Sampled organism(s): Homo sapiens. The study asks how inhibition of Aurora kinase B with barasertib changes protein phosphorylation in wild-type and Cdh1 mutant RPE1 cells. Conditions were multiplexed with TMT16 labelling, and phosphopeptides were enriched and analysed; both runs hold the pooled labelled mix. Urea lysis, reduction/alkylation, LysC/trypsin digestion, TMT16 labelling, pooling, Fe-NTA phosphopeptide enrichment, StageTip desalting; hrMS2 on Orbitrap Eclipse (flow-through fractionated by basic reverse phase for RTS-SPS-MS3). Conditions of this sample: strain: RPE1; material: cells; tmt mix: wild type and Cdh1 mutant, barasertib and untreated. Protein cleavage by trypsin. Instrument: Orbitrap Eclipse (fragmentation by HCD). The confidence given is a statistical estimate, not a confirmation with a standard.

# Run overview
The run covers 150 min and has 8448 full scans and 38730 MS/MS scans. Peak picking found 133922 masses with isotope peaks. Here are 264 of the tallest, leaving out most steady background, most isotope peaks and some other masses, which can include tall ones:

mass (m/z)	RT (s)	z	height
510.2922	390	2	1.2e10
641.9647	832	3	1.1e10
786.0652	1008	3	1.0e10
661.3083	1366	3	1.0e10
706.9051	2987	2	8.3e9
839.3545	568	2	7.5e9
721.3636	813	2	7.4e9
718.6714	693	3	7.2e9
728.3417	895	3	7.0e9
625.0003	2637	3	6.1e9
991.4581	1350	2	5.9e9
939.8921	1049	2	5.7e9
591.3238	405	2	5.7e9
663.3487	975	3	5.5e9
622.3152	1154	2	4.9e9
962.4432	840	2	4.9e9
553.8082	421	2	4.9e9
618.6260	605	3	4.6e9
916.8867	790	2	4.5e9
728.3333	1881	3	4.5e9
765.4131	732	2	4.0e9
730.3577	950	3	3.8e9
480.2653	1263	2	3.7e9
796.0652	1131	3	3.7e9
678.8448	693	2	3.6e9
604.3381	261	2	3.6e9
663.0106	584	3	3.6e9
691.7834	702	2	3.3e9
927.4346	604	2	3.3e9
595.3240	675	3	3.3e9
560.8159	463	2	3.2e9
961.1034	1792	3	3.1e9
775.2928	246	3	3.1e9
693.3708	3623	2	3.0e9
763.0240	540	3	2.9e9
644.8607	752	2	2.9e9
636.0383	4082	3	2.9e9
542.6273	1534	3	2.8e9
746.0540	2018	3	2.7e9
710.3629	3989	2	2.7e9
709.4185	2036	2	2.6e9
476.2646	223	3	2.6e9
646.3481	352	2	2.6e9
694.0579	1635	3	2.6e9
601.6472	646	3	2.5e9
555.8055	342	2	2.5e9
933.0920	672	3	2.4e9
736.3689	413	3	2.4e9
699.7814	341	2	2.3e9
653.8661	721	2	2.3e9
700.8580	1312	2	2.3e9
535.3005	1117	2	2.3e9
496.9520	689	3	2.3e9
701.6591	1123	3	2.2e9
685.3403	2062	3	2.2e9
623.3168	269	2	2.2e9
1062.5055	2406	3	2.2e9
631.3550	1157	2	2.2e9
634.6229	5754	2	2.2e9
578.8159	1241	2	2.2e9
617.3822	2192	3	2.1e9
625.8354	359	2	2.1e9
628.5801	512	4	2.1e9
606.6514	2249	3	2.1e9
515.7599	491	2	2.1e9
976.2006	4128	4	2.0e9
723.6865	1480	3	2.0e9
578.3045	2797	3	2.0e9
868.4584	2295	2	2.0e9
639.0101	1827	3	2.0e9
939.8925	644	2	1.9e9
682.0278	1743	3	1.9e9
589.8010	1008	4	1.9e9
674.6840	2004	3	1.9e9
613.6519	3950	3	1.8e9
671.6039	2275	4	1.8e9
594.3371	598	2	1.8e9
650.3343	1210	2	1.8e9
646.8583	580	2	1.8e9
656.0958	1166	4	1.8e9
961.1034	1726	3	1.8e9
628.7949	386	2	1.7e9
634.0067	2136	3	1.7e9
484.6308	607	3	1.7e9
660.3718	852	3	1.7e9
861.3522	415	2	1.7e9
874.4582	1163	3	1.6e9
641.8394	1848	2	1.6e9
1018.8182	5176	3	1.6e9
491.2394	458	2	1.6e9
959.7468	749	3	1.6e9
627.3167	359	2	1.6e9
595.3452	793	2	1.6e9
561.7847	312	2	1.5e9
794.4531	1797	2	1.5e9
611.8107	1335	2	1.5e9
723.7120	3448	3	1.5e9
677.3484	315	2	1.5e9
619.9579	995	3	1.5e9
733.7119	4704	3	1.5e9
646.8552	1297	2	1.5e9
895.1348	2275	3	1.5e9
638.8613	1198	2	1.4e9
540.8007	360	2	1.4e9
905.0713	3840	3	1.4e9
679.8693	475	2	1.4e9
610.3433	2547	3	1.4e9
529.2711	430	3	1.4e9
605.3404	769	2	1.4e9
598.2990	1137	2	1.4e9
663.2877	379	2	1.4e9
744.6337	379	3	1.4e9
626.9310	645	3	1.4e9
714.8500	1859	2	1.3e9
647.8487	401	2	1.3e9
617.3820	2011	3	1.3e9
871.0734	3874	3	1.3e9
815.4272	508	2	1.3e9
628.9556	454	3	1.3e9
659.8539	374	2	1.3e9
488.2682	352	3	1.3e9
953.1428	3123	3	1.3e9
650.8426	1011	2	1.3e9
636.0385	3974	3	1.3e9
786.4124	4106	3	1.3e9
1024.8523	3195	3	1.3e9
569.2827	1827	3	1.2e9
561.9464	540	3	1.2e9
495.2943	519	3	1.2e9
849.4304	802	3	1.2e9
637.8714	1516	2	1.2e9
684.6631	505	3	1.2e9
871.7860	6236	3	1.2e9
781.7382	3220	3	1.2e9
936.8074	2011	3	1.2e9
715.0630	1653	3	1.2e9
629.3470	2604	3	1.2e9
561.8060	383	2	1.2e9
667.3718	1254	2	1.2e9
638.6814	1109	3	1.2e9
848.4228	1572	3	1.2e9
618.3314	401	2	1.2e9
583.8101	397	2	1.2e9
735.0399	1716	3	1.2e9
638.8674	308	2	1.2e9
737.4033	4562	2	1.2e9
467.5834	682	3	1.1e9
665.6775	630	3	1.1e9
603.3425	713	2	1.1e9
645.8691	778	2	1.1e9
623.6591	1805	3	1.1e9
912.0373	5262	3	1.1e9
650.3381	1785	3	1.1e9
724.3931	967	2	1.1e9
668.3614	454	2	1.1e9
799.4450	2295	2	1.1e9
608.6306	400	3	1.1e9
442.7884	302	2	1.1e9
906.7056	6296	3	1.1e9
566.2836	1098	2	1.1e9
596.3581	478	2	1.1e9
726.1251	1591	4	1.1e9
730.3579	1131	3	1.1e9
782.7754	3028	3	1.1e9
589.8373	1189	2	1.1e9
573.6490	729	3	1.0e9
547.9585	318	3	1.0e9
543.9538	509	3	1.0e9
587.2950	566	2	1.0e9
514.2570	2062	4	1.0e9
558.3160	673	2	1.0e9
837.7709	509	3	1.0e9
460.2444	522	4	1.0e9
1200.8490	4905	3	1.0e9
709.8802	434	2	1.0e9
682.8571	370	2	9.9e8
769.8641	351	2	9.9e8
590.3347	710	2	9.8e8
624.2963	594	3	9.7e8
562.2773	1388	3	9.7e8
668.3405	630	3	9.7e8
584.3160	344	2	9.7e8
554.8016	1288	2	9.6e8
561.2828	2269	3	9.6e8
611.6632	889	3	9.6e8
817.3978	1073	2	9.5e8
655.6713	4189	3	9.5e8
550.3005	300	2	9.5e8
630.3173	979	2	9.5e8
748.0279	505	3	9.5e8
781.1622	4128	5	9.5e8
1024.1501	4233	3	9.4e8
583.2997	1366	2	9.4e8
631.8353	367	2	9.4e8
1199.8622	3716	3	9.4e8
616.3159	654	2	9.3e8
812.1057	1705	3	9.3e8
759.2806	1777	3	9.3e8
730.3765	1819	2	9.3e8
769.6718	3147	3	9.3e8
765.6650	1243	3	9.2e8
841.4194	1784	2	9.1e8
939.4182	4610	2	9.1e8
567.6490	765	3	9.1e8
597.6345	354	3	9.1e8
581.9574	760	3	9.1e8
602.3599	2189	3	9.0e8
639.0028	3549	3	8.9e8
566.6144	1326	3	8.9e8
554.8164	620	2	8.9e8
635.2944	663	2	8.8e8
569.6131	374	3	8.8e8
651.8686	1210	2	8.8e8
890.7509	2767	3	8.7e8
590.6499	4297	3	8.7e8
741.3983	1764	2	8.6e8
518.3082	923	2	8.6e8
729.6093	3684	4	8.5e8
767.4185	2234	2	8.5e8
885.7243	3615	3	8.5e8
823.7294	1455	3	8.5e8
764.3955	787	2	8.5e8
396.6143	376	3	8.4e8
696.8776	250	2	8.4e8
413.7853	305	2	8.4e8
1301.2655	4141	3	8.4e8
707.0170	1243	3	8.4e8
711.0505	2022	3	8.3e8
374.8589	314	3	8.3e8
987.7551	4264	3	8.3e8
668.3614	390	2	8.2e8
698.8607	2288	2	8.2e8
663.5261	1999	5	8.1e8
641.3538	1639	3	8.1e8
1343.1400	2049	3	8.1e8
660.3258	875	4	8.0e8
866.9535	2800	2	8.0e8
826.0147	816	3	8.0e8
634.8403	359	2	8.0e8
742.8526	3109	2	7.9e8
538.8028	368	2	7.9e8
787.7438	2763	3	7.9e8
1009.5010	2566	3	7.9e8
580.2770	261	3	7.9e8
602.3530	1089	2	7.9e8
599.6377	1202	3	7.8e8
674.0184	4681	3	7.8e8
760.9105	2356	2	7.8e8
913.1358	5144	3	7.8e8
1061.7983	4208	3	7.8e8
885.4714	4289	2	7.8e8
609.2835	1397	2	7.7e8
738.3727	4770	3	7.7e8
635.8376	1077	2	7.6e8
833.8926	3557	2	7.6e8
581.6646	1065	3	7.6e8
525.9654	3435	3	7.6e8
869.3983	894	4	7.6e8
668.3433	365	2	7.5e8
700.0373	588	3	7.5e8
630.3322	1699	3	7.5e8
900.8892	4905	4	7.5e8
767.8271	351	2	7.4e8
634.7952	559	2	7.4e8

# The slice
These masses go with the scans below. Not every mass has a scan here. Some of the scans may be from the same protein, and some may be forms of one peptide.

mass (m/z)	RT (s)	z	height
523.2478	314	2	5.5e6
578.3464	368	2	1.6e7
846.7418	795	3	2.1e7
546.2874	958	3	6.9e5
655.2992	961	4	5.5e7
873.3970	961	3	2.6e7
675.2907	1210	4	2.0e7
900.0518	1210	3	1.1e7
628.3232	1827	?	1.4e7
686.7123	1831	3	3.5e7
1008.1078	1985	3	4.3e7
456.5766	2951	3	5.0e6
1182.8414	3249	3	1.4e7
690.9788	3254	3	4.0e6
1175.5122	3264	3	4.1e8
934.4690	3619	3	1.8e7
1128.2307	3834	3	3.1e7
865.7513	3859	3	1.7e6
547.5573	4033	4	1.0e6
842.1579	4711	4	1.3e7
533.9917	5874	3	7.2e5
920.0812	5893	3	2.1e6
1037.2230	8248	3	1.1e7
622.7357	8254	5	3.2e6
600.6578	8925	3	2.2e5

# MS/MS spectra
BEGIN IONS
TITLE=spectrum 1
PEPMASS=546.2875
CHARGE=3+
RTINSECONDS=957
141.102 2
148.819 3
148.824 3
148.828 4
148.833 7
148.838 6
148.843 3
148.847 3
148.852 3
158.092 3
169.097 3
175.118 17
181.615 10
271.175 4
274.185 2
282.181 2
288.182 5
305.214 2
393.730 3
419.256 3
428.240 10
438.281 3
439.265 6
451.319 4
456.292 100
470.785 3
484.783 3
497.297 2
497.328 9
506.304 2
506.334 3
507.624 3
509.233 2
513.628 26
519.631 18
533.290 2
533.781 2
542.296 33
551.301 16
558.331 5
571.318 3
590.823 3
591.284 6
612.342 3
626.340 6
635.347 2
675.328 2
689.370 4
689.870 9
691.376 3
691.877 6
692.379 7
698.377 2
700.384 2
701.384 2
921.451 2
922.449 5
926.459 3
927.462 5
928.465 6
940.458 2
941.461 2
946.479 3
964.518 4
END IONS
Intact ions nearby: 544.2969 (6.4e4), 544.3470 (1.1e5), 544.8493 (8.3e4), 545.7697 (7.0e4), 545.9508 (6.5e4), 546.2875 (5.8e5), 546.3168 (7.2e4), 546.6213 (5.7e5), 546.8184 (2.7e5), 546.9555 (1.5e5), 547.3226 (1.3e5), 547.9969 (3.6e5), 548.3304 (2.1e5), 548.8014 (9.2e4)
Ions assigned:
y1 +R 175.118
y4 +PAL 456.292
y5 +D 571.318
b1 +(tmtpro)-N 419.256
b2++ +R 288.182
b4++ +PN 393.730
b7++ +S(ph)ID 591.284
b9++ +PA 675.328
y1-NH3 158.092
y2-NH3 271.175
y4-H2O 438.281
y4-NH3 439.265
y9-H3PO4 964.518
b2-NH3 558.331
b5-H3PO4++ 428.240
b6-H3PO4++ 484.783
b7-H3PO4++ 542.296
b8-H3PO4++ 590.823
b9-H3PO4++ 626.340
precursor-H3PO4+++ 513.628
internal PA-CO 141.102
internal PA 169.097
internal PAL 282.181
cleaved tag 305.214
Top candidate: (tmtpro)-NRPNS(ph)IDPALR (confidence 99%)
From: Transitional endoplasmic reticulum ATPase (VCP, P55072)

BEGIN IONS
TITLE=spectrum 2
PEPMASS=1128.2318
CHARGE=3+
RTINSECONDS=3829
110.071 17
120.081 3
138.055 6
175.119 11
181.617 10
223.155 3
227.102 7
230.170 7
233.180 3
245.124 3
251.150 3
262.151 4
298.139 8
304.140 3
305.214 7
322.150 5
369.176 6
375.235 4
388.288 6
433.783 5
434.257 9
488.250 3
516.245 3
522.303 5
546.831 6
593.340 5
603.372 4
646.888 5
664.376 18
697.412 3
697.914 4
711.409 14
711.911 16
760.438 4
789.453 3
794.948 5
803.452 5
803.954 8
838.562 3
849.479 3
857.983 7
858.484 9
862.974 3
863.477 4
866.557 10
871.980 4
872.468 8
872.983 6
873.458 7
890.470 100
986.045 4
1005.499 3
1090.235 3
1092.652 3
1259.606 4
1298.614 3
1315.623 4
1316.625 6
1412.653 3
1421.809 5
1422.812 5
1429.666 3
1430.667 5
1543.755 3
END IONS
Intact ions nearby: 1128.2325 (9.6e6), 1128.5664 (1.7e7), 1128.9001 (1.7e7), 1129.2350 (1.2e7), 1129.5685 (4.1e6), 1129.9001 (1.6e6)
Ions assigned:
y1 +R 175.119
y2 +S 262.151
y3 +L 375.235
y4 +F 522.303
y5 +A 593.340
y6 +A 664.376
y8 +PE 890.470
y9 +D 1005.499
b1 +(tmtpro)-E 434.257
b2 +K(tmtpro) 866.557
b2++ 433.783
b4 +PE 1092.652
b4++ 546.831
b5++ +L 603.372
b6++ +S 646.888
b7 +E 1421.809
b7++ 711.409
b9++ +PS 803.452
b10++ +H 871.980
y2-NH3 245.124
y8-H2O 872.468
y13-H3PO4 1315.623
y14-H3PO4 1429.666
b10-H2O++ 862.974
a2 838.562
internal HL-CO 223.155
internal PE 227.102
internal HL 251.150
internal PEA 298.139
internal PSH-H2O 304.140
internal PSH 322.150
internal PEAA 369.176
internal PEAAF 516.245
immonium H 110.071
immonium F 120.081
cleaved tag 305.214
b7++ isotope 711.911
b9++ isotope 803.954
b10-H2O++ isotope 863.477
y13-H3PO4 isotope 1316.625
b7 isotope 1422.812
y14-H3PO4 isotope 1430.667
Top candidate: (tmtpro)-EK(tmtpro)PELSEPSHLNGPSS(ph)DPEAAFLSR (confidence 50%); else (tmtpro)-EK(tmtpro)PELSEPSHLNGPS(ph)SDPEAAFLSR (confidence 45%)
From: Serine/threonine-protein kinase WNK1 (WNK1, Q9H4A3)

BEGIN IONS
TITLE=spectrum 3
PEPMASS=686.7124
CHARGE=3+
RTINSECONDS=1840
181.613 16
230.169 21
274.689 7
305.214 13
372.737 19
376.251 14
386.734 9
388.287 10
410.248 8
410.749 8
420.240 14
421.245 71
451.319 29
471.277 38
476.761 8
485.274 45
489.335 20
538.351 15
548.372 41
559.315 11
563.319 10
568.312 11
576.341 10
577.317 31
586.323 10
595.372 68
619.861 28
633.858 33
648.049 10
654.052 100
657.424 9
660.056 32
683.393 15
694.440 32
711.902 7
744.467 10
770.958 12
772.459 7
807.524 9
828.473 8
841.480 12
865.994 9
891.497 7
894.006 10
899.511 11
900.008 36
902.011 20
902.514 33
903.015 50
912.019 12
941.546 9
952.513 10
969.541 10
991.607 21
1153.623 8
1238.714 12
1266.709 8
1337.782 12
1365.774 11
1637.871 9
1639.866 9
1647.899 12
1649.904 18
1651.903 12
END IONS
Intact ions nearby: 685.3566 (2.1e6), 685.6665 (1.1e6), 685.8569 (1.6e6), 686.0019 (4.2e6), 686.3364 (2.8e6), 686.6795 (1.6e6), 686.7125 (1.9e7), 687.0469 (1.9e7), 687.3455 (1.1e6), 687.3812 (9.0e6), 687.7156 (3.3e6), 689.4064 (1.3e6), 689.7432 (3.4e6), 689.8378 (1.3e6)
Ions assigned:
y1 +K(tmtpro) 451.319
y2 +S 538.351
y3 +G 595.372
y4 +V 694.440
y5 +L 807.524
y7 +PS 991.607
b1 +(tmtpro)-D 420.240
b2 +R 576.341
b4 +PV 772.459
b4++ 386.734
y12-H3PO4++ 770.958
b2-NH3 559.315
b5-H3PO4 841.480
b5-H3PO4++ 421.245
b6-H3PO4 969.541
b6-H3PO4++ 485.274
b8-H3PO4 1153.623
b8-H3PO4++ 577.317
b9-H3PO4 1266.709
b9-H3PO4++ 633.858
b10-H3PO4 1365.774
b10-H3PO4++ 683.393
b11-H3PO4++ 711.902
a4 744.467
precursor-H3PO4+++ 654.052
cleaved tag 305.214
Top candidate: (tmtpro)-DRPVS(ph)QPSLVGSK(tmtpro) (confidence 99%)
From: Serine/threonine-protein kinase WNK1 (WNK1, Q9H4A3)

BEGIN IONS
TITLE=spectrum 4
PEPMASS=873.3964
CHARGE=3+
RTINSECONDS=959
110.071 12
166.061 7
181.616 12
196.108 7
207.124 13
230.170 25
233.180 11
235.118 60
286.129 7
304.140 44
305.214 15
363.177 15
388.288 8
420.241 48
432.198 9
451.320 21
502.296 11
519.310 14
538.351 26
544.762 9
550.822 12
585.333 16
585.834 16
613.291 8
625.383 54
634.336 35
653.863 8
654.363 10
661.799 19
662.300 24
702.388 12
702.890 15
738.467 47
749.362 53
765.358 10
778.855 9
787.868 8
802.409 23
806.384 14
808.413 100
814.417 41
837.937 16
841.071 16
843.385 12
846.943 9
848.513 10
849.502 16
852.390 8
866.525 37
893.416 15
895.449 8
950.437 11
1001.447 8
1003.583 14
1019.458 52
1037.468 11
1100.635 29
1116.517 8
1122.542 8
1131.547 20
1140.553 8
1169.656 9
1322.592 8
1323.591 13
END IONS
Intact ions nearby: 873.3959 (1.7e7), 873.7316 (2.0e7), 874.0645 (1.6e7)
Ions assigned:
y1 +K(tmtpro) 451.320
y2 +S 538.351
y3 +S 625.383
y4 +L 738.467
y5 +Q 866.525
y6 +H 1003.583
y6++ 502.296
y7 +P 1100.635
y7++ 550.822
b1 +(tmtpro)-D 420.241
b2 +V 519.310
b3 +D 634.336
b4 +D 749.362
b5 +G 806.384
b6 +S 893.416
b7 +G 950.437
y5-H2O 848.513
y5-NH3 849.502
y8-H3PO4 1169.656
y8-H3PO4++ 585.333
y9-H3PO4++ 653.863
y10-H3PO4++ 702.388
y16-H3PO4++ 1001.447
b8-H3PO4 1019.458
b9-H3PO4 1116.517
internal PH-CO 207.124
internal PH 235.118
internal PHQ 363.177
immonium H 110.071
cleaved tag 305.214
y8-H3PO4++ isotope 585.834
y9-H3PO4++ isotope 654.363
y10-H3PO4++ isotope 702.890
Top candidate: (tmtpro)-DVDDGSGS(ph)PHS(ph)PHQLSSK(tmtpro) (confidence 99%)
From: Serine/threonine-protein kinase WNK1 (WNK1, Q9H4A3)

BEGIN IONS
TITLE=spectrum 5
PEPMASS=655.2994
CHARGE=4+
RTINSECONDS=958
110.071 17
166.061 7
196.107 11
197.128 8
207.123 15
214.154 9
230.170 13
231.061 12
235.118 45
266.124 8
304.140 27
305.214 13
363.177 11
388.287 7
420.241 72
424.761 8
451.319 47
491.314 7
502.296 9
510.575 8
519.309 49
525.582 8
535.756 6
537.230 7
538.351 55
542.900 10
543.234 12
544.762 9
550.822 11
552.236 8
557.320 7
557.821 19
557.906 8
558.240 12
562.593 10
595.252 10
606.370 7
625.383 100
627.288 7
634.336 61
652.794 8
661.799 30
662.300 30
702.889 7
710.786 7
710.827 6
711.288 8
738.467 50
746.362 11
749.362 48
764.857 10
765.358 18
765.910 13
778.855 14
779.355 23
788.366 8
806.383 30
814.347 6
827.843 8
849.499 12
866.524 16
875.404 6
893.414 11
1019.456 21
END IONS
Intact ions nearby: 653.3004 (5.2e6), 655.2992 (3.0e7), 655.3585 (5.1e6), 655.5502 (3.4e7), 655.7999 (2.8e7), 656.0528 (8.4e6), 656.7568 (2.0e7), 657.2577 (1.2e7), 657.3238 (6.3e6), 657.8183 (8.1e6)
Same neutral mass as scan 4, at another charge and at about the same time. Recurring here: that scan's b6, y1, y2, y3, y4, y5, y6++ and y7++.
Ions assigned:
y1 +K(tmtpro) 451.319
y2 +S 538.351
y3 +S 625.383
y4 +L 738.467
y5 +Q 866.524
y6++ +H 502.296
y7++ +P 550.822
b1 +(tmtpro)-D 420.241
b2 +V 519.309
b3 +D 634.336
b4 +D 749.362
b5 +G 806.383
b6 +S 893.414
y5-NH3 849.499
y5-H2O++ 424.761
b6-H2O 875.404
b8-H3PO4 1019.456
b10-H3PO4++ 627.288
b11-H3PO4++ 710.786
b13-H3PO4++ 827.843
a2 491.314
internal PH-CO 207.123
internal DD 231.061
internal PH 235.118
internal HQ 266.124
internal PHQ 363.177
immonium H 110.071
cleaved tag 305.214
b11-H3PO4++ isotope 711.288
Top candidate: (tmtpro)-DVDDGSGS(ph)PHS(ph)PHQLSSK(tmtpro) (confidence 95%)
From: Serine/threonine-protein kinase WNK1 (WNK1, Q9H4A3)

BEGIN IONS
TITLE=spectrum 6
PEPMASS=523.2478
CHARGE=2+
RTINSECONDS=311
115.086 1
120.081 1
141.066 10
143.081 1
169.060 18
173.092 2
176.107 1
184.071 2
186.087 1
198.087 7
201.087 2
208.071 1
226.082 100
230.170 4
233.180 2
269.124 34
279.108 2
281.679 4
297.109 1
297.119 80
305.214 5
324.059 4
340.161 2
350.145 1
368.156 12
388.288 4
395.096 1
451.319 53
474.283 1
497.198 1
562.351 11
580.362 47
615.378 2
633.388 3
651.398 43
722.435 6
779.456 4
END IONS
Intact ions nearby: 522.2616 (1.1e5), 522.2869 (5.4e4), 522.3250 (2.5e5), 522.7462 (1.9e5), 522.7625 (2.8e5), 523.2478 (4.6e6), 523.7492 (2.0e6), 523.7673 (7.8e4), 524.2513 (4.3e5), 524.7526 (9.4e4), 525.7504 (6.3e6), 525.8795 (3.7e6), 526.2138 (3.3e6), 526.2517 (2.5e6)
Ions assigned:
y1 +K(tmtpro) 451.319
y2 +E 580.362
y3 +A 651.398
y4 +A 722.435
y5 +G 779.456
b3 +(ac)-S(ph)GG 324.059
b4 +A 395.096
y2-H2O 562.351
y3-H2O 633.388
b2-H3PO4 169.060
b3-H3PO4 226.082
b4-H3PO4 297.119
b5-H3PO4 368.156
b6-H3PO4 497.198
internal AA-CO 115.086
internal AA 143.081
internal AE-CO 173.092
internal GGA 186.087
internal AE 201.087
cleaved tag 305.214
Top candidate: (ac)-S(ph)GGAAEK(tmtpro) (confidence 99%)
From: Serine/threonine-protein kinase WNK1 (WNK1, Q9H4A3)

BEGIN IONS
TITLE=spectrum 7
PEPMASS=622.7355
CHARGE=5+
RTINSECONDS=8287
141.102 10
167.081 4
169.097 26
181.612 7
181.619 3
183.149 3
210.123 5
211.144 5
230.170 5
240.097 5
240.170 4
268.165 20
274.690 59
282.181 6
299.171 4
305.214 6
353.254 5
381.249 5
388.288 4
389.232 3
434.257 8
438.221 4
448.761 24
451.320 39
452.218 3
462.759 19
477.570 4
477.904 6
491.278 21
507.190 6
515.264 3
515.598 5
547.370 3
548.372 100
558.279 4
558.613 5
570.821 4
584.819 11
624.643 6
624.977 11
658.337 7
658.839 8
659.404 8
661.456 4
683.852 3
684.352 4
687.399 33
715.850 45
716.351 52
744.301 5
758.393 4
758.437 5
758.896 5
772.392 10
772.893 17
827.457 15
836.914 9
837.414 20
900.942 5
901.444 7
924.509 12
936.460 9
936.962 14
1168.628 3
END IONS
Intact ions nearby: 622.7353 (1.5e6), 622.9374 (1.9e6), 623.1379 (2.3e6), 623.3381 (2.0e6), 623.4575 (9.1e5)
Ions assigned:
y1 +K(tmtpro) 451.320
y2 +P 548.372
y2++ 274.690
y3 +I 661.456
b1 +(tmtpro)-E 434.257
b2 +G 491.278
b4 +PV 687.399
b5 +A 758.437
b6-H3PO4 827.457
b7-H3PO4 924.509
b9-H3PO4 1168.628
a4 659.404
internal PVA 268.165
internal LPA 282.181
internal QAV 299.171
internal AVLP 381.249
internal PFM(ox)D 507.190
cleaved tag 305.214
Top candidate: (tmtpro)-EGPVAS(ph)PPFM(ox)DLEQAVLPAVIPK(tmtpro) (confidence 90%)
From: Serine/threonine-protein kinase WNK1 (WNK1, Q9H4A3)

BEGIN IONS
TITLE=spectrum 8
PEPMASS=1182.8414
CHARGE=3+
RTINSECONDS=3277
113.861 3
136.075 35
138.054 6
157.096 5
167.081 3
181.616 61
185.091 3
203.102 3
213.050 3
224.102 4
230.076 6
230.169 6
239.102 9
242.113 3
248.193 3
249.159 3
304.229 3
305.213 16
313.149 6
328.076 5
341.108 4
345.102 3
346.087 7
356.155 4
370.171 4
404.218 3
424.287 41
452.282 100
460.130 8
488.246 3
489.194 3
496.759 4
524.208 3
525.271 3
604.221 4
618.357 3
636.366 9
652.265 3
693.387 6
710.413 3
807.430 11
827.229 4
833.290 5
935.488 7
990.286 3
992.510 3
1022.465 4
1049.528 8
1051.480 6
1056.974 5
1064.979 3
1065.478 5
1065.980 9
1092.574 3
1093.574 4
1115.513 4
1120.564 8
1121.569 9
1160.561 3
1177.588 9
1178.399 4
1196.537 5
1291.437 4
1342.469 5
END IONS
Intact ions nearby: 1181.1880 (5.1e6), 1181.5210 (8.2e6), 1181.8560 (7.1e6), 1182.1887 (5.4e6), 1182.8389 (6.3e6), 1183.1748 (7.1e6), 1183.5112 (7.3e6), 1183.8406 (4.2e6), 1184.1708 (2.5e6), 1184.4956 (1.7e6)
Ions assigned:
y2 +YG 239.102
y4 +D(na)L 489.194
y5 +D 604.221
y7 +ND 833.290
y10 +TED 1178.399
b1 +(tmtpro)-F 452.282
b3 +PS 636.366
b4 +G 693.387
b5 +N 807.430
b6 +Q 935.488
b7 +G 992.510
b8 +G 1049.528
b9 +A 1120.564
b10 +G 1177.588
b3-H2O 618.357
b10-NH3 1160.561
a1 424.287
a9 1092.574
internal PS-CO 157.096
internal PS-H2O 167.081
internal PS 185.091
internal PSG-H2O 224.102
internal DN 230.076
internal PSG 242.113
internal PSQ 313.149
internal DND 345.102
internal PSGN 356.155
internal GPSQ 370.171
internal DNDD 460.130
immonium Y 136.075
cleaved tag 305.213
a9 isotope 1093.574
b9 isotope 1121.569
Top candidate: (tmtpro)-FPSGNQGGAGPSQGSGGGTGGSVYTEDNDDDLYG plus a sodium ion in place of a proton (+21.982 Da), site not determined (confidence 40%)
From: Transitional endoplasmic reticulum ATPase (VCP, P55072), if the peptide is right

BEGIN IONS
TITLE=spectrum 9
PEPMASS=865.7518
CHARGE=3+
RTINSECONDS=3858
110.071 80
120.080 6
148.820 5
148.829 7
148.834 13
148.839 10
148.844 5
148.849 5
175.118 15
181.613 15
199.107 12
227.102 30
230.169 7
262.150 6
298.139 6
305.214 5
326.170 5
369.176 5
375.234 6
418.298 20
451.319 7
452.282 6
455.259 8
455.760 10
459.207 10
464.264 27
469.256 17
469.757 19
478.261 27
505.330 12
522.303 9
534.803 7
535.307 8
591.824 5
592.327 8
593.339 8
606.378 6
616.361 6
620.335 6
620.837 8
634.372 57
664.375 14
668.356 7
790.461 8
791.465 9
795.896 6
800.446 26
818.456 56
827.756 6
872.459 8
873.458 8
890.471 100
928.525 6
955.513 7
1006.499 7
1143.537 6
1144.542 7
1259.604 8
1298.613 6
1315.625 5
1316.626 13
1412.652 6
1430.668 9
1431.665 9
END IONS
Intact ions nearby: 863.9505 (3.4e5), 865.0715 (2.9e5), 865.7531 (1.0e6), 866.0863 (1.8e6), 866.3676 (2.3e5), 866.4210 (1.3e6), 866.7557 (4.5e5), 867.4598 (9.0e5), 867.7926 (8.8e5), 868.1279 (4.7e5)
Ions assigned:
y1 +R 175.118
y2 +S 262.150
y3 +L 375.234
y4 +F 522.303
y5 +A 593.339
y6 +A 664.375
y8 +PE 890.471
b1 +(tmtpro)-L 418.298
b2 +S 505.330
b3 +E 634.372
b5 +PS 818.456
b6 +H 955.513
b6++ 478.261
b7++ +L 534.803
b8++ +N 591.824
b9++ +G 620.335
y8-H2O 872.459
y13-H3PO4 1315.625
b3-H2O 616.361
b5-H2O 800.446
b6-H2O++ 469.256
a3 606.378
a5 790.461
internal EP-CO 199.107
internal EP 227.102
internal PEA 298.139
internal PEAA 369.176
immonium H 110.071
immonium F 120.080
cleaved tag 305.214
b6-H2O++ isotope 469.757
b7++ isotope 535.307
b9++ isotope 620.837
y8-H2O isotope 873.458
Top candidate: (tmtpro)-LSEPSHLNGPSS(ph)DPEAAFLSR (confidence 60%); else (tmtpro)-LSEPSHLNGPS(ph)SDPEAAFLSR (confidence 40%)
From: Serine/threonine-protein kinase WNK1 (WNK1, Q9H4A3)

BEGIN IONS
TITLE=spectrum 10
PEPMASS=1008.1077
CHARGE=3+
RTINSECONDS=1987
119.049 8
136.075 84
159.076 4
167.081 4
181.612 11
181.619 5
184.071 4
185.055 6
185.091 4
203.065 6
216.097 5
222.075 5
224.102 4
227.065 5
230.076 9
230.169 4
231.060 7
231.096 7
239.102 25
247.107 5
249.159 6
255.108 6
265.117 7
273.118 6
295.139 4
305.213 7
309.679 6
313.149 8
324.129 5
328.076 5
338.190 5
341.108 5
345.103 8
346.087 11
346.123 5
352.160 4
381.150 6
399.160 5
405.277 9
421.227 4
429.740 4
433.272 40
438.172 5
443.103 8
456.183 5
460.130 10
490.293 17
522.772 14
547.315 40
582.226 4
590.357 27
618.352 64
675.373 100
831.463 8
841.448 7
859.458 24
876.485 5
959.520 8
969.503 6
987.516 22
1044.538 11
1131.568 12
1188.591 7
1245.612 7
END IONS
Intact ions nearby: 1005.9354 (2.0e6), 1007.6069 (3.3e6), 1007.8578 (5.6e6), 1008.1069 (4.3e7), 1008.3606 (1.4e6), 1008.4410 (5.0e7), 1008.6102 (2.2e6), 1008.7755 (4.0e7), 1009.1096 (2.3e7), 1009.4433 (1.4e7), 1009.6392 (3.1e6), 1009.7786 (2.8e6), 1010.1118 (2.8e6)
Ions assigned:
y2 +YG 239.102
b1 +(tmtpro)-Q 433.272
b2 +G 490.293
b3 +G 547.315
b4 +A 618.352
b5 +G 675.373
b7 +PS 859.458
b8 +Q 987.516
b9 +G 1044.538
b10 +S 1131.568
b11 +G 1188.591
b12 +G 1245.612
b7-H2O 841.448
b8-H2O 969.503
a1 405.277
a4 590.357
a7 831.463
a8 959.520
internal GT 159.076
internal PS-H2O 167.081
internal PS 185.091
internal DD-CO 203.065
internal SQ 216.097
internal DN 230.076
internal DD 231.060
internal TE 231.096
internal YT-H2O 247.107
internal SQG-H2O 255.108
internal YT 265.117
internal SQG 273.118
internal PSQ-H2O 295.139
internal PSQ 313.149
internal DND 345.103
internal DDD 346.087
internal TED 346.123
internal DNDD 460.130
immonium Y 136.075
cleaved tag 305.213
Top candidate: (tmtpro)-QGGAGPSQGSGGGTGGSVYTEDNDDDLYG (confidence 90%)
From: Transitional endoplasmic reticulum ATPase (VCP, P55072)

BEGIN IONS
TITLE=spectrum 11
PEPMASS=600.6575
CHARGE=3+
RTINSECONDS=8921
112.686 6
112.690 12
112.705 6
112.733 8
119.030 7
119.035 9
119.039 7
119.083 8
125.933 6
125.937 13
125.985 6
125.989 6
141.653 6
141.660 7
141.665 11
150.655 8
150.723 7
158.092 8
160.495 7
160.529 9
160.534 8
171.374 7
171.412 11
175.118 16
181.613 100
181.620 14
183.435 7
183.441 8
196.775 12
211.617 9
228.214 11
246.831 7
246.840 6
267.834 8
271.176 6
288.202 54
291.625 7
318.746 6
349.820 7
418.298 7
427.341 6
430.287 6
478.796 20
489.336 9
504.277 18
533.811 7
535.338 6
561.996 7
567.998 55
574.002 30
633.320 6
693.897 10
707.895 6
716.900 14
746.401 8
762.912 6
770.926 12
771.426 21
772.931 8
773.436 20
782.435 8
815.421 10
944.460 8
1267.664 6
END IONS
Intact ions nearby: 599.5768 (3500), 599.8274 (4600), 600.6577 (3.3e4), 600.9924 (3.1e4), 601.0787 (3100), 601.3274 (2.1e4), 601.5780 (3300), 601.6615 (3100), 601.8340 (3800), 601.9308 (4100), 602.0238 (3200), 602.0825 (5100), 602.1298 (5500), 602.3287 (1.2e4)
Ions assigned:
y1 +R 175.118
y2 +I 288.202
y4 +SE 504.277
y5 +E 633.320
y6 +I 746.401
b1 +(tmtpro)-L 418.298
b2 +A 489.336
y1-NH3 158.092
y2-NH3 271.176
y7-H3PO4 815.421
y8-H3PO4 944.460
b6-H3PO4++ 478.796
b7-H3PO4++ 535.338
b10-H3PO4++ 707.895
precursor-H3PO4+++ 567.998
Top candidate: (tmtpro)-LAIRES(ph)IESEIR (confidence 99%)
From: Transitional endoplasmic reticulum ATPase (VCP, P55072)

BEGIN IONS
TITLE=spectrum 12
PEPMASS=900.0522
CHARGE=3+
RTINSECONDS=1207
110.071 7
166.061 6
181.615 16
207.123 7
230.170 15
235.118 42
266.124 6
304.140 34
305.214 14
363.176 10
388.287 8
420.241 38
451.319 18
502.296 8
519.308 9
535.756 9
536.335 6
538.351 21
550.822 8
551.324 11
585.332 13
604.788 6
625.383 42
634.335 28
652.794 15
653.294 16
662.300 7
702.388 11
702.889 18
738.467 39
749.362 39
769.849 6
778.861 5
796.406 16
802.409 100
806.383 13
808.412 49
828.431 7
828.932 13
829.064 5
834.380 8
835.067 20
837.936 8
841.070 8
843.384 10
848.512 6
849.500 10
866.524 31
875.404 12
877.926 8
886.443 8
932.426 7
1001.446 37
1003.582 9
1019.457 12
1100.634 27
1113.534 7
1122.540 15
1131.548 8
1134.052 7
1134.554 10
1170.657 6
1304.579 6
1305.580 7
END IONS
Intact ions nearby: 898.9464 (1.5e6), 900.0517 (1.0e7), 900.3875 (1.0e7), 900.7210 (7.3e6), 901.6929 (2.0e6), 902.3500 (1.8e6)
Compared with scan 5, the neutral mass is about 79.97 Da heavier. Shared peaks include that scan's b5, y1, y2, y3, y4, y5, y6++ and y7++.
Ions assigned:
y1 +K(tmtpro) 451.319
y2 +S 538.351
y3 +S 625.383
y4 +L 738.467
y5 +Q 866.524
y6 +H 1003.582
y6++ 502.296
y7 +P 1100.634
y7++ 550.822
b1 +(tmtpro)-D 420.241
b2 +V 519.308
b3 +D 634.335
b4 +D 749.362
b5 +G 806.383
y5-H2O 848.512
y5-NH3 849.500
y8-H3PO4++ 585.332
y10-H3PO4++ 702.388
b6-H3PO4 875.404
b7-H3PO4 932.426
internal PHQ 363.176
immonium H 110.071
cleaved tag 305.214
y10-H3PO4++ isotope 702.889
Top candidate: (tmtpro)-DVDDGS(ph)GS(ph)PHS(ph)PHQLSSK(tmtpro) (confidence 85%)
From: Serine/threonine-protein kinase WNK1 (WNK1, Q9H4A3)

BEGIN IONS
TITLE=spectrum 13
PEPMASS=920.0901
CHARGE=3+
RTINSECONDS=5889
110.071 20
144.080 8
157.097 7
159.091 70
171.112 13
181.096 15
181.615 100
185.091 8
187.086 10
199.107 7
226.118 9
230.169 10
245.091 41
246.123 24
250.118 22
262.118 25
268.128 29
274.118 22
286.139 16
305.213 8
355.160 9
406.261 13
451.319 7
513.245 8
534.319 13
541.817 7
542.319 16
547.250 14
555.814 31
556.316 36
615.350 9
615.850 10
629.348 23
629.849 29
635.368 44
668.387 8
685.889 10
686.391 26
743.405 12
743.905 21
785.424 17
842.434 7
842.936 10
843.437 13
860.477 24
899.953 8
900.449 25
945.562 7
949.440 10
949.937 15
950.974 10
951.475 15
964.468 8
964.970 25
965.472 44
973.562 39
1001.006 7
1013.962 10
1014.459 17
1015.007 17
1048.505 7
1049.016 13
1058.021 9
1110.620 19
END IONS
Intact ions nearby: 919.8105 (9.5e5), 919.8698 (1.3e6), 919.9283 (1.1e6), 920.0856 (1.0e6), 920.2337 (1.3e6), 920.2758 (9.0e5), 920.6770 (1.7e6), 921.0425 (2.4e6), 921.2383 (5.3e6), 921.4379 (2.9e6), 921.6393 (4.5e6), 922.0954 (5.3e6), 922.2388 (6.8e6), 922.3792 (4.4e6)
Ions assigned:
y2 +WG 262.118
y5 +PTS 547.250
b1 +(tmtpro)-T 406.261
b2 +Q 534.319
b3 +T 635.368
b5 +PQ 860.477
b6 +L 973.562
b7 +H 1110.620
b7++ 555.814
b8++ +F 629.348
b9++ +L 685.889
b10++ +D 743.405
b12-H3PO4++ 842.434
b13-H3PO4++ 899.953
b14-H3PO4++ 964.468
a6 945.562
internal SPT-H2O 268.128
internal SPT 286.139
internal HFLD 513.245
immonium H 110.071
immonium W 159.091
cleaved tag 305.213
b7++ isotope 556.316
b8++ isotope 629.849
b10++ isotope 743.905
b12-H3PO4++ isotope 842.936
b12-H3PO4++ 2nd isotope 843.437
Top candidate: (tmtpro)-TQTPQLHFLDT(ph)DDEVSPTSWG (confidence 95%)
From: Telomerase-binding protein EST1A (SMG6, Q86US8)

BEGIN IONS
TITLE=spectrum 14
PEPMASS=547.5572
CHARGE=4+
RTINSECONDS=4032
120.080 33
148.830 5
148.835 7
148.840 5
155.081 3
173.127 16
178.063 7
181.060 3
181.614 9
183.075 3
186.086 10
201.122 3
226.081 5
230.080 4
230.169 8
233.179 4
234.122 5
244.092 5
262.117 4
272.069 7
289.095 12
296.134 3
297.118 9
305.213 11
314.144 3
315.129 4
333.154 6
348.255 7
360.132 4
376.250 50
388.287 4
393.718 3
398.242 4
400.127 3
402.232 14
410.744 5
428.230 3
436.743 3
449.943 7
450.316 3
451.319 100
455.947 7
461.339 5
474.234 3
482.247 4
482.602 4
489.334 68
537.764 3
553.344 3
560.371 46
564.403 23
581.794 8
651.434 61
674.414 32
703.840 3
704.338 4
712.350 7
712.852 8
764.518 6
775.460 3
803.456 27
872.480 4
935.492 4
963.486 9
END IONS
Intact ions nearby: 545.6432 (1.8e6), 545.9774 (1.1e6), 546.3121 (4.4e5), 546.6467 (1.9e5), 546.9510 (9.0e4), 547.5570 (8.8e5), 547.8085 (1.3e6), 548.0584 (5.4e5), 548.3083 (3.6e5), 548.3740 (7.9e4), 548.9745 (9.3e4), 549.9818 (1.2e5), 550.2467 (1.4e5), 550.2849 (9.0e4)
Ions assigned:
y1 +K(tmtpro) 451.319
y2 +I 564.403
y3 +S 651.434
y4 +I 764.518
b1 +(tmtpro)-A 376.250
b2 +I 489.334
b3 +A 560.371
b4 +N 674.414
b5 +E 803.456
b6 +C(cam) 963.486
a1 348.255
a2 461.339
a5 775.460
a6 935.492
internal IS-CO 173.127
internal AN 186.086
internal IS 201.122
internal NE-H2O 226.081
internal NF-CO 234.122
internal NE 244.092
internal NF 262.117
internal C(cam)Q 289.095
internal ANE-H2O 297.118
internal QAN 314.144
internal ANE 315.129
internal ANF 333.154
internal C(cam)QA 360.132
immonium F 120.080
cleaved tag 305.213
Top candidate: (tmtpro)-AIANEC(cam)QANFISIK(tmtpro) (confidence 99%)
From: Transitional endoplasmic reticulum ATPase (VCP, P55072)

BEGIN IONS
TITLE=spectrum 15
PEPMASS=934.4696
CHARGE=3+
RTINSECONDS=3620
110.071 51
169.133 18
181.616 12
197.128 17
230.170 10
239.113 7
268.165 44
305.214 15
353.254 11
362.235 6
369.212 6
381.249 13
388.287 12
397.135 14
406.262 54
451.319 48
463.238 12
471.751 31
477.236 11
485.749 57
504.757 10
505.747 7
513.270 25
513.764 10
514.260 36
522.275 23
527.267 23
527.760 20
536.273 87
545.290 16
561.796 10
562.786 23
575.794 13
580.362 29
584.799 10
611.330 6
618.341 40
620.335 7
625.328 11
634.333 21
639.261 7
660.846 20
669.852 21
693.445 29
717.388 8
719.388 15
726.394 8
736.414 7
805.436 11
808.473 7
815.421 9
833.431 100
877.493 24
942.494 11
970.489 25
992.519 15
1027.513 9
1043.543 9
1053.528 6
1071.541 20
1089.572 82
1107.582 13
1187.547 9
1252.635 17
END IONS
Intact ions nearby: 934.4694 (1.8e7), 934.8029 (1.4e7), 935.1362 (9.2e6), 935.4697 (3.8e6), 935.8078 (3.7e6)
Ions assigned:
y1 +K(tmtpro) 451.319
y2 +E 580.362
y3 +L 693.445
y4 +D 808.473
y7 +PDS(ph) 1187.547
b1 +(tmtpro)-T 406.262
b3 +PD 618.341
b4 +T 719.388
b5 +N 833.431
b6 +H 970.489
b6++ 485.749
b7 +T 1071.541
b7++ 536.273
b8++ +P 584.799
b9++ +V 634.333
b10++ +A 669.852
b11++ +L 726.394
y5-H3PO4 877.493
y6-H3PO4 992.519
y7-H3PO4 1089.572
y7-H3PO4++ 545.290
y8-H3PO4 1252.635
y16-H3PO4++ 1043.543
b5-H2O 815.421
b6-NH3++ 477.236
b7-H2O 1053.528
b7-H2O++ 527.267
b7-NH3++ 527.760
b8-H2O++ 575.794
b9-H2O++ 625.328
b10-H2O++ 660.846
b11-H2O++ 717.388
a5 805.436
a6 942.494
internal PV-CO 169.133
internal PV 197.128
internal HT 239.113
internal PVA 268.165
internal TPVA 369.212
internal PVAL 381.249
immonium H 110.071
cleaved tag 305.214
Top candidate: (tmtpro)-TPDTNHTPVALYPDS(ph)DLEK(tmtpro) (confidence 99%)
From: NF-kappa-B inhibitor beta (NFKBIB, Q15653)

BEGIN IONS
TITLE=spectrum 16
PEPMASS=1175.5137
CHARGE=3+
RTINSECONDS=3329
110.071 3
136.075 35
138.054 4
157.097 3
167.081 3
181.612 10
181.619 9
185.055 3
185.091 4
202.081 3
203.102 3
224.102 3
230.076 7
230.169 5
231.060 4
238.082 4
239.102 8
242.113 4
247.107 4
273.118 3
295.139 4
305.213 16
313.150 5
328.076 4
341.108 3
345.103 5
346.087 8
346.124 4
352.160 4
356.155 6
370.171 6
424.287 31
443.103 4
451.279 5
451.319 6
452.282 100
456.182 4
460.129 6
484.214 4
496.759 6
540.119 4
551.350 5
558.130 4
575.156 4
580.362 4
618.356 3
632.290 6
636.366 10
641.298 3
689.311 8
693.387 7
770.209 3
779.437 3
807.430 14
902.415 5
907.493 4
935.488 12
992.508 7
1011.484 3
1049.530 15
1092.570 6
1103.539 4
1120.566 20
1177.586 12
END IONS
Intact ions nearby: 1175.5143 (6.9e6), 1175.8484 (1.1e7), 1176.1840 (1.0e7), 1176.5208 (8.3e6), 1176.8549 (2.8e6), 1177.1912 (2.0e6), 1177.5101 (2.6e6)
Against scan 10, this peptide measures about 502.22 Da heavier. The peaks in common include that scan's y2. Moved by the same mass: scan 10's b1 to 935.488 (b6 here), b2 to 992.508 (b7 here), b3 to 1049.530 (b8 here), b4 to 1120.566 (b9 here), b5 to 1177.586 (b10 here).
Ions assigned:
y2 +YG 239.102
b1 +(tmtpro)-F 452.282
b3 +PS 636.366
b4 +G 693.387
b5 +N 807.430
b6 +Q 935.488
b7 +G 992.508
b8 +G 1049.530
b9 +A 1120.566
b10 +G 1177.586
b3-H2O 618.356
b9-NH3 1103.539
a1 424.287
a5 779.437
a6 907.493
a9 1092.570
internal PS-CO 157.097
internal PS-H2O 167.081
internal PS 185.091
internal GSG 202.081
internal PSG-H2O 224.102
internal DN 230.076
internal DD 231.060
internal PSG 242.113
internal SQG 273.118
internal PSQ-H2O 295.139
internal PSQ 313.150
internal DND 345.103
internal DDD 346.087
internal TED 346.124
internal PSGN 356.155
internal GPSQ 370.171
internal DNDD 460.129
internal PSGNQ 484.214
immonium Y 136.075
cleaved tag 305.213
Top candidate: (tmtpro)-FPSGNQGGAGPSQGSGGGTGGSVYTEDNDDDLYG (confidence 90%)
From: Transitional endoplasmic reticulum ATPase (VCP, P55072)

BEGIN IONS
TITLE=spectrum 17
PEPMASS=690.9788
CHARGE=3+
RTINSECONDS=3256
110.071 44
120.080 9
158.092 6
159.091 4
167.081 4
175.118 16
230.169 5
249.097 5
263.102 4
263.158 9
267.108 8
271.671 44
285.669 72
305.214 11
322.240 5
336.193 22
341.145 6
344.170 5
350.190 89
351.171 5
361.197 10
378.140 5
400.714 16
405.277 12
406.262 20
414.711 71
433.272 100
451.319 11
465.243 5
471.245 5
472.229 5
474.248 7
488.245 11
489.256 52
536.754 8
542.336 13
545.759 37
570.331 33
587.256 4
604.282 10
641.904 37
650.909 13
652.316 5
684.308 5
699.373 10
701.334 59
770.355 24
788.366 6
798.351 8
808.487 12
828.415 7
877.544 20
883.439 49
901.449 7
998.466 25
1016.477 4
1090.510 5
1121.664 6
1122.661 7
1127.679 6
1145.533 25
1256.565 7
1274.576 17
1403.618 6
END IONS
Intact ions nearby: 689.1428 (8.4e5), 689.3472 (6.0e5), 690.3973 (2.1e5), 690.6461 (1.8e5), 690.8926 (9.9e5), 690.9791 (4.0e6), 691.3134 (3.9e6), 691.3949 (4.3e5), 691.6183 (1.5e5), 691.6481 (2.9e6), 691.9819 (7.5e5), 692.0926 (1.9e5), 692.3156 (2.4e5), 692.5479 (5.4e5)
Ions assigned:
y1 +R 175.118
y2 +W 361.197
y3 +Q 489.256
y4 +D 604.282
y5 +P 701.334
y5++ 351.171
b1 +(tmtpro)-Q 433.272
b2 +H 570.331
b2++ 285.669
b3 +E 699.373
b3++ 350.190
b4 +E 828.415
b4++ 414.711
b5++ +F 488.245
b6 +D 1090.510
b6++ 545.759
y1-NH3 158.092
y2-NH3 344.170
y3-H2O 471.245
y3-NH3 472.229
y4-NH3 587.256
y5-NH3 684.308
y6-H3PO4 770.355
y7-H3PO4 883.439
y8-H3PO4 998.466
y9-H3PO4 1145.533
y10-H3PO4 1274.576
y11-H3PO4 1403.618
b6-H2O++ 536.754
a1 405.277
a2 542.336
internal HE-H2O 249.097
internal FD 263.102
internal HE 267.108
internal PDQ 341.145
internal LS(ph)P 378.140
immonium H 110.071
immonium F 120.080
immonium W 159.091
cleaved tag 305.214
Top candidate: (tmtpro)-QHEEFDLS(ph)PDQWR (confidence 99%)
From: Telomerase-binding protein EST1A (SMG6, Q86US8)

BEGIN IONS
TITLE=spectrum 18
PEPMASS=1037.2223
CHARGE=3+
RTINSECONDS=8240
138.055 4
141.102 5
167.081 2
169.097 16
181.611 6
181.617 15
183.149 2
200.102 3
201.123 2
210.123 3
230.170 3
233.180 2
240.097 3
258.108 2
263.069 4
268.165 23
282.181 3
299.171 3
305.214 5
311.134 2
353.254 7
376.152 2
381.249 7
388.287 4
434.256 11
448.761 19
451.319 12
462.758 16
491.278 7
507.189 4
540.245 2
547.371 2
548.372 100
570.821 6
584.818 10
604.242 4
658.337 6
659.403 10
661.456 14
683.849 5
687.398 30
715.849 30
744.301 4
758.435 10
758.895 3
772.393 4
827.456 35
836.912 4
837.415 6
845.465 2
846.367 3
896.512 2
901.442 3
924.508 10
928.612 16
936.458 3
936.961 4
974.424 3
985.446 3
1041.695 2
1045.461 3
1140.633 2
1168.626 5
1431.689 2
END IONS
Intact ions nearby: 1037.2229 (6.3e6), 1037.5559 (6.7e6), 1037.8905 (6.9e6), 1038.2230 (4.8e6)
Same neutral mass as scan 7, in a different charge state. Shared peaks include scan 7's b1, b2, b4, b5, y1, y2 and y3.
Ions assigned:
y1 +K(tmtpro) 451.319
y2 +P 548.372
y3 +I 661.456
y6 +PAV 928.612
y7 +L 1041.695
b1 +(tmtpro)-E 434.256
b2 +G 491.278
b4 +PV 687.398
b5 +A 758.435
b6-H3PO4 827.456
b7-H3PO4 924.508
b9-H3PO4 1168.626
a4 659.403
internal PA-CO 141.102
internal PA 169.097
internal QA 200.102
internal EQ-H2O 240.097
internal EQ 258.108
internal M(ox)D 263.069
internal PVA 268.165
internal LPA 282.181
internal QAV 299.171
internal M(ox)DL 376.152
internal AVLP 381.249
internal PFM(ox)D 507.189
internal PPFM(ox)D 604.242
cleaved tag 305.214
Top candidate: (tmtpro)-EGPVAS(ph)PPFM(ox)DLEQAVLPAVIPK(tmtpro) (confidence 99%)
From: Serine/threonine-protein kinase WNK1 (WNK1, Q9H4A3)

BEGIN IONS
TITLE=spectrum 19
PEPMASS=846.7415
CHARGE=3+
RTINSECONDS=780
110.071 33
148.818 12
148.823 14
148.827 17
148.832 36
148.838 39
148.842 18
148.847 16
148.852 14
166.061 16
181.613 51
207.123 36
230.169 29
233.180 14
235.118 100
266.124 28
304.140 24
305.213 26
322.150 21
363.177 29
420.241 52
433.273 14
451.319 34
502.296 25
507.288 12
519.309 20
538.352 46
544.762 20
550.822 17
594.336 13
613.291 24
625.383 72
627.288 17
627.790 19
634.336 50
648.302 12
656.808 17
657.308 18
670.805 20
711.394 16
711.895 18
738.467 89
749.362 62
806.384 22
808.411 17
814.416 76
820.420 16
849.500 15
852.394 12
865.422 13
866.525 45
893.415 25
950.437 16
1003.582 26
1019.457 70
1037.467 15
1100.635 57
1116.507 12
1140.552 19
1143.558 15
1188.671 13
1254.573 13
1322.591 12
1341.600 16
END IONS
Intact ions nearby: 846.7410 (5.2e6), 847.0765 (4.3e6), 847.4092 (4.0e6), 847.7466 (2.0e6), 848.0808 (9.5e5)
Compared with scan 4, the neutral mass is about 79.96 Da lighter. The peaks in common include scan 4's y2, y3, y4, y5, y6, y6++, y7 and y7++.
Ions assigned:
y1 +K(tmtpro) 451.319
y2 +S 538.352
y3 +S 625.383
y4 +L 738.467
y5 +Q 866.525
y6 +H 1003.582
y6++ 502.296
y7 +P 1100.635
y7++ 550.822
y8++ +S 594.336
y10++ +PH 711.394
b1 +(tmtpro)-D 420.241
b2 +V 519.309
b3 +D 634.336
b4 +D 749.362
b5 +G 806.384
b6 +S 893.415
b7 +G 950.437
y5-NH3 849.500
b8-H3PO4 1019.457
b9-H3PO4 1116.507
b10-H3PO4++ 627.288
b11-H3PO4++ 670.805
a6 865.422
internal PH-CO 207.123
internal PH 235.118
internal HQ 266.124
internal PHS-H2O 304.140
internal PHS 322.150
internal PHQ 363.177
immonium H 110.071
cleaved tag 305.213
b10-H3PO4++ isotope 627.790
y10++ isotope 711.895
Top candidate: (tmtpro)-DVDDGSGS(ph)PHSPHQLSSK(tmtpro) (confidence 95%)
From: Serine/threonine-protein kinase WNK1 (WNK1, Q9H4A3)

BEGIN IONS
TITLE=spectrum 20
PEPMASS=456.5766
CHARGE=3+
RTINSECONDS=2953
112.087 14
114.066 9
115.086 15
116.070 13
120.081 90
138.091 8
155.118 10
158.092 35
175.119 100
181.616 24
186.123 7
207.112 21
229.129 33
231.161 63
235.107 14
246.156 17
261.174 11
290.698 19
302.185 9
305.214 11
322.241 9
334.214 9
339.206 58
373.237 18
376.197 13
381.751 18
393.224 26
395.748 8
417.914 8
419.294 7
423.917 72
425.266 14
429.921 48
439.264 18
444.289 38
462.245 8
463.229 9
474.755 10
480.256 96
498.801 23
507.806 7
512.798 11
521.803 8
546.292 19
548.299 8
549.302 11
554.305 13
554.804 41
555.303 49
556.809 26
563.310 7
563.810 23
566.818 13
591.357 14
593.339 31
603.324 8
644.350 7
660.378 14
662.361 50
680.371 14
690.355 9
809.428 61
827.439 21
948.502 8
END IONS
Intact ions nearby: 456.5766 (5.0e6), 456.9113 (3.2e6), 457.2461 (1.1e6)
Ions assigned:
y1 +R 175.119
y2 +A 246.156
y3 +F 393.224
y4 +S 480.256
y5 +I 593.339
b1++ +(tmtpro)-R 231.161
y1-NH3 158.092
y2-NH3 229.129
y3-NH3 376.197
y4-H2O 462.245
y4-NH3 463.229
y6-H3PO4 662.361
y7-H3PO4 809.428
b2-NH3 591.357
b3-H3PO4++ 339.206
b4-H3PO4++ 395.748
b5-H3PO4++ 439.264
b6-H3PO4++ 512.798
precursor-H3PO4+++ 423.917
internal SF-CO 207.112
internal SF 235.107
immonium R-NH3 112.087
immonium F 120.081
cleaved tag 305.214
Top candidate: (tmtpro)-RFS(ph)ISFAR (confidence 99%)
From: Inositol hexakisphosphate and diphosphoinositol-pentakisphosphate kinase 2 (PPIP5K2, O43314)

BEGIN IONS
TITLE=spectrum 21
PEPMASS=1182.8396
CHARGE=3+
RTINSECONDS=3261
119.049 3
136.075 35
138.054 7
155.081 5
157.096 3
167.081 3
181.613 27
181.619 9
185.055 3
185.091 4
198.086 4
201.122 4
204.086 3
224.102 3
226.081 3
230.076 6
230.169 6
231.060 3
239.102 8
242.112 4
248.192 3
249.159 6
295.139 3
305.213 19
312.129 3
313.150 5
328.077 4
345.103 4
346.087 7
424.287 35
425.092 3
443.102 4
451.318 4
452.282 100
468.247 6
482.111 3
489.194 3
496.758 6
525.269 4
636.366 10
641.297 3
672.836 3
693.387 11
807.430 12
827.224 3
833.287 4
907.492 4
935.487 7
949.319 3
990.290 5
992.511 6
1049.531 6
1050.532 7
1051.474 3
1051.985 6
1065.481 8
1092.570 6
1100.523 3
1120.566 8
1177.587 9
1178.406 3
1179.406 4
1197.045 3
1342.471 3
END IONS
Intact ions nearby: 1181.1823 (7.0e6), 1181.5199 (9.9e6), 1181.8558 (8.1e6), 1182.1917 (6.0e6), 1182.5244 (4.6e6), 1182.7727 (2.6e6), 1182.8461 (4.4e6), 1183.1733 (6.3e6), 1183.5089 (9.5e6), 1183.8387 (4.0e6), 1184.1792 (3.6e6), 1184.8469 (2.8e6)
Ions assigned:
y2 +YG 239.102
y4 +D(na)L 489.194
y7 +NDD 833.287
y10 +TED 1178.406
b1 +(tmtpro)-F 452.282
b3 +PS 636.366
b4 +G 693.387
b5 +N 807.430
b6 +Q 935.487
b7 +G 992.511
b8 +G 1049.531
b9 +A 1120.566
b10 +G 1177.587
a1 424.287
a6 907.492
a9 1092.570
internal GP 155.081
internal PS-CO 157.096
internal PS-H2O 167.081
internal PS 185.091
internal PSG-H2O 224.102
internal DN 230.076
internal DD 231.060
internal PSG 242.112
internal PSQ-H2O 295.139
internal PSQ 313.150
internal DND 345.103
internal NDDD(na) 482.111
immonium Y 136.075
cleaved tag 305.213
b8 isotope 1050.532
y10 isotope 1179.406
Top candidate: (tmtpro)-FPSGNQGGAGPSQGSGGGTGGSVYTEDNDDDLYG, carrying a sodium ion in place of a proton (+21.982 Da) at an undetermined site (confidence 40%)
From: Transitional endoplasmic reticulum ATPase (VCP, P55072), if the peptide is right

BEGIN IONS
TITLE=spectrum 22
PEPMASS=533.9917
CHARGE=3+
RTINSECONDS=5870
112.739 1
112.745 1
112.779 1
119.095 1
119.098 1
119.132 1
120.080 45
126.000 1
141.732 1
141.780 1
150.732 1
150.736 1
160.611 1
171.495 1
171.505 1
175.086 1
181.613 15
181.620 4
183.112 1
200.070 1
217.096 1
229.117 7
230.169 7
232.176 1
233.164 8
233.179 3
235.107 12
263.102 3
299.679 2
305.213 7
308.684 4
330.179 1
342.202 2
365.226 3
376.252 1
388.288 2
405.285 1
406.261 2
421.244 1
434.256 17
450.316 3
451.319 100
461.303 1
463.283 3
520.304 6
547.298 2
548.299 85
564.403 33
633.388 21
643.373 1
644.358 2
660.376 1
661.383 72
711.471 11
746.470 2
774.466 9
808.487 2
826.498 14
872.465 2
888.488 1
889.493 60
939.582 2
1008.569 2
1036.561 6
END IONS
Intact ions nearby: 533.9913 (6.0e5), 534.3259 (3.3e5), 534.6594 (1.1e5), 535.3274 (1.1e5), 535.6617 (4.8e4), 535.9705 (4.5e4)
Ions assigned:
y1 +K(tmtpro) 451.319
y2 +I 564.403
y3 +F 711.471
y4 +D 826.498
y5 +L 939.582
b1 +(tmtpro)-E 434.256
b2 +N 548.299
b3 +L 661.383
b4 +L 774.466
b5 +D 889.493
b6 +F 1036.561
y4-H2O 808.487
b3-H2O 643.373
b3-NH3 644.358
b5-NH3 872.465
a1 406.261
a2 520.304
a3 633.388
a4 746.470
a6 1008.569
internal LD 229.117
internal DF-CO 235.107
internal DF 263.102
internal LLD 342.202
immonium F 120.080
cleaved tag 305.213
Top candidate: (tmtpro)-ENLLDFIK(tmtpro) (confidence 99%)
From: Protein disulfide-isomerase (P4HB, P07237)

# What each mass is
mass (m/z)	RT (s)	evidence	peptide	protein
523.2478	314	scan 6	(ac)-S(ph)GGAAEK(tmtpro)	WNK1
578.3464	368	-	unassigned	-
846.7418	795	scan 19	(tmtpro)-DVDDGSGS(ph)PHSPHQLSSK(tmtpro)	WNK1
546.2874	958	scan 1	(tmtpro)-NRPNS(ph)IDPALR	VCP
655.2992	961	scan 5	(tmtpro)-DVDDGSGS(ph)PHS(ph)PHQLSSK(tmtpro)	WNK1
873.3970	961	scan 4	(tmtpro)-DVDDGSGS(ph)PHS(ph)PHQLSSK(tmtpro)	WNK1
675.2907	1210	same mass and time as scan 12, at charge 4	(tmtpro)-DVDDGS(ph)GS(ph)PHS(ph)PHQLSSK(tmtpro)	WNK1
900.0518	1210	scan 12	(tmtpro)-DVDDGS(ph)GS(ph)PHS(ph)PHQLSSK(tmtpro)	WNK1
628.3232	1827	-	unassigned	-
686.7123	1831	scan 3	(tmtpro)-DRPVS(ph)QPSLVGSK(tmtpro)	WNK1
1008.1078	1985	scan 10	(tmtpro)-QGGAGPSQGSGGGTGGSVYTEDNDDDLYG	VCP
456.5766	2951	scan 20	(tmtpro)-RFS(ph)ISFAR	PPIP5K2
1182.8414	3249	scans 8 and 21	(tmtpro)-FPSGNQGGAGPSQGSGGGTGGSVYTEDNDDDLYG, carrying a sodium ion in place of a proton (+21.982 Da) at an undetermined site (only a guess)	VCP, if the peptide is right
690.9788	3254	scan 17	(tmtpro)-QHEEFDLS(ph)PDQWR	SMG6
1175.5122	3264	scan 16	(tmtpro)-FPSGNQGGAGPSQGSGGGTGGSVYTEDNDDDLYG	VCP
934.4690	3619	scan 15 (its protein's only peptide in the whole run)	(tmtpro)-TPDTNHTPVALYPDS(ph)DLEK(tmtpro)	NFKBIB (rests on one peptide)
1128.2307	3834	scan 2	(tmtpro)-EK(tmtpro)PELSEPSHLNGPSS(ph)DPEAAFLSR (site uncertain)	WNK1
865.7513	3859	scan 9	(tmtpro)-LSEPSHLNGPSS(ph)DPEAAFLSR (site uncertain)	WNK1
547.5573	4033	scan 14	(tmtpro)-AIANEC(cam)QANFISIK(tmtpro)	VCP
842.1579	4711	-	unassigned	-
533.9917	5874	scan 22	(tmtpro)-ENLLDFIK(tmtpro)	P4HB
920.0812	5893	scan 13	(tmtpro)-TQTPQLHFLDT(ph)DDEVSPTSWG	SMG6
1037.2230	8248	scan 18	(tmtpro)-EGPVAS(ph)PPFM(ox)DLEQAVLPAVIPK(tmtpro)	WNK1
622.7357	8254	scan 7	(tmtpro)-EGPVAS(ph)PPFM(ox)DLEQAVLPAVIPK(tmtpro)	WNK1
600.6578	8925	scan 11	(tmtpro)-LAIRES(ph)IESEIR	VCP

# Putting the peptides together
- Scans 1, 10, 11, 14 and 16: 5 peptides of Transitional endoplasmic reticulum ATPase (VCP, P55072). These scans cover residues 348-358, 530-543, 697-708 and 773-806 of its 806 residues. Scans 8 and 21 may belong here too.
- Scans 2, 3, 4, 5, 6, 7, 9, 12, 18 and 19: 6 peptides of Serine/threonine-protein kinase WNK1 (WNK1, Q9H4A3). These scans cover residues 2-8, 163-175, 1973-1995 and 1997-2039 of its 2382 residues.
- Scans 13 and 17: 2 peptides of Telomerase-binding protein EST1A (SMG6, Q86US8). These scans cover residues 469-489 and 824-836 of its 1419 residues.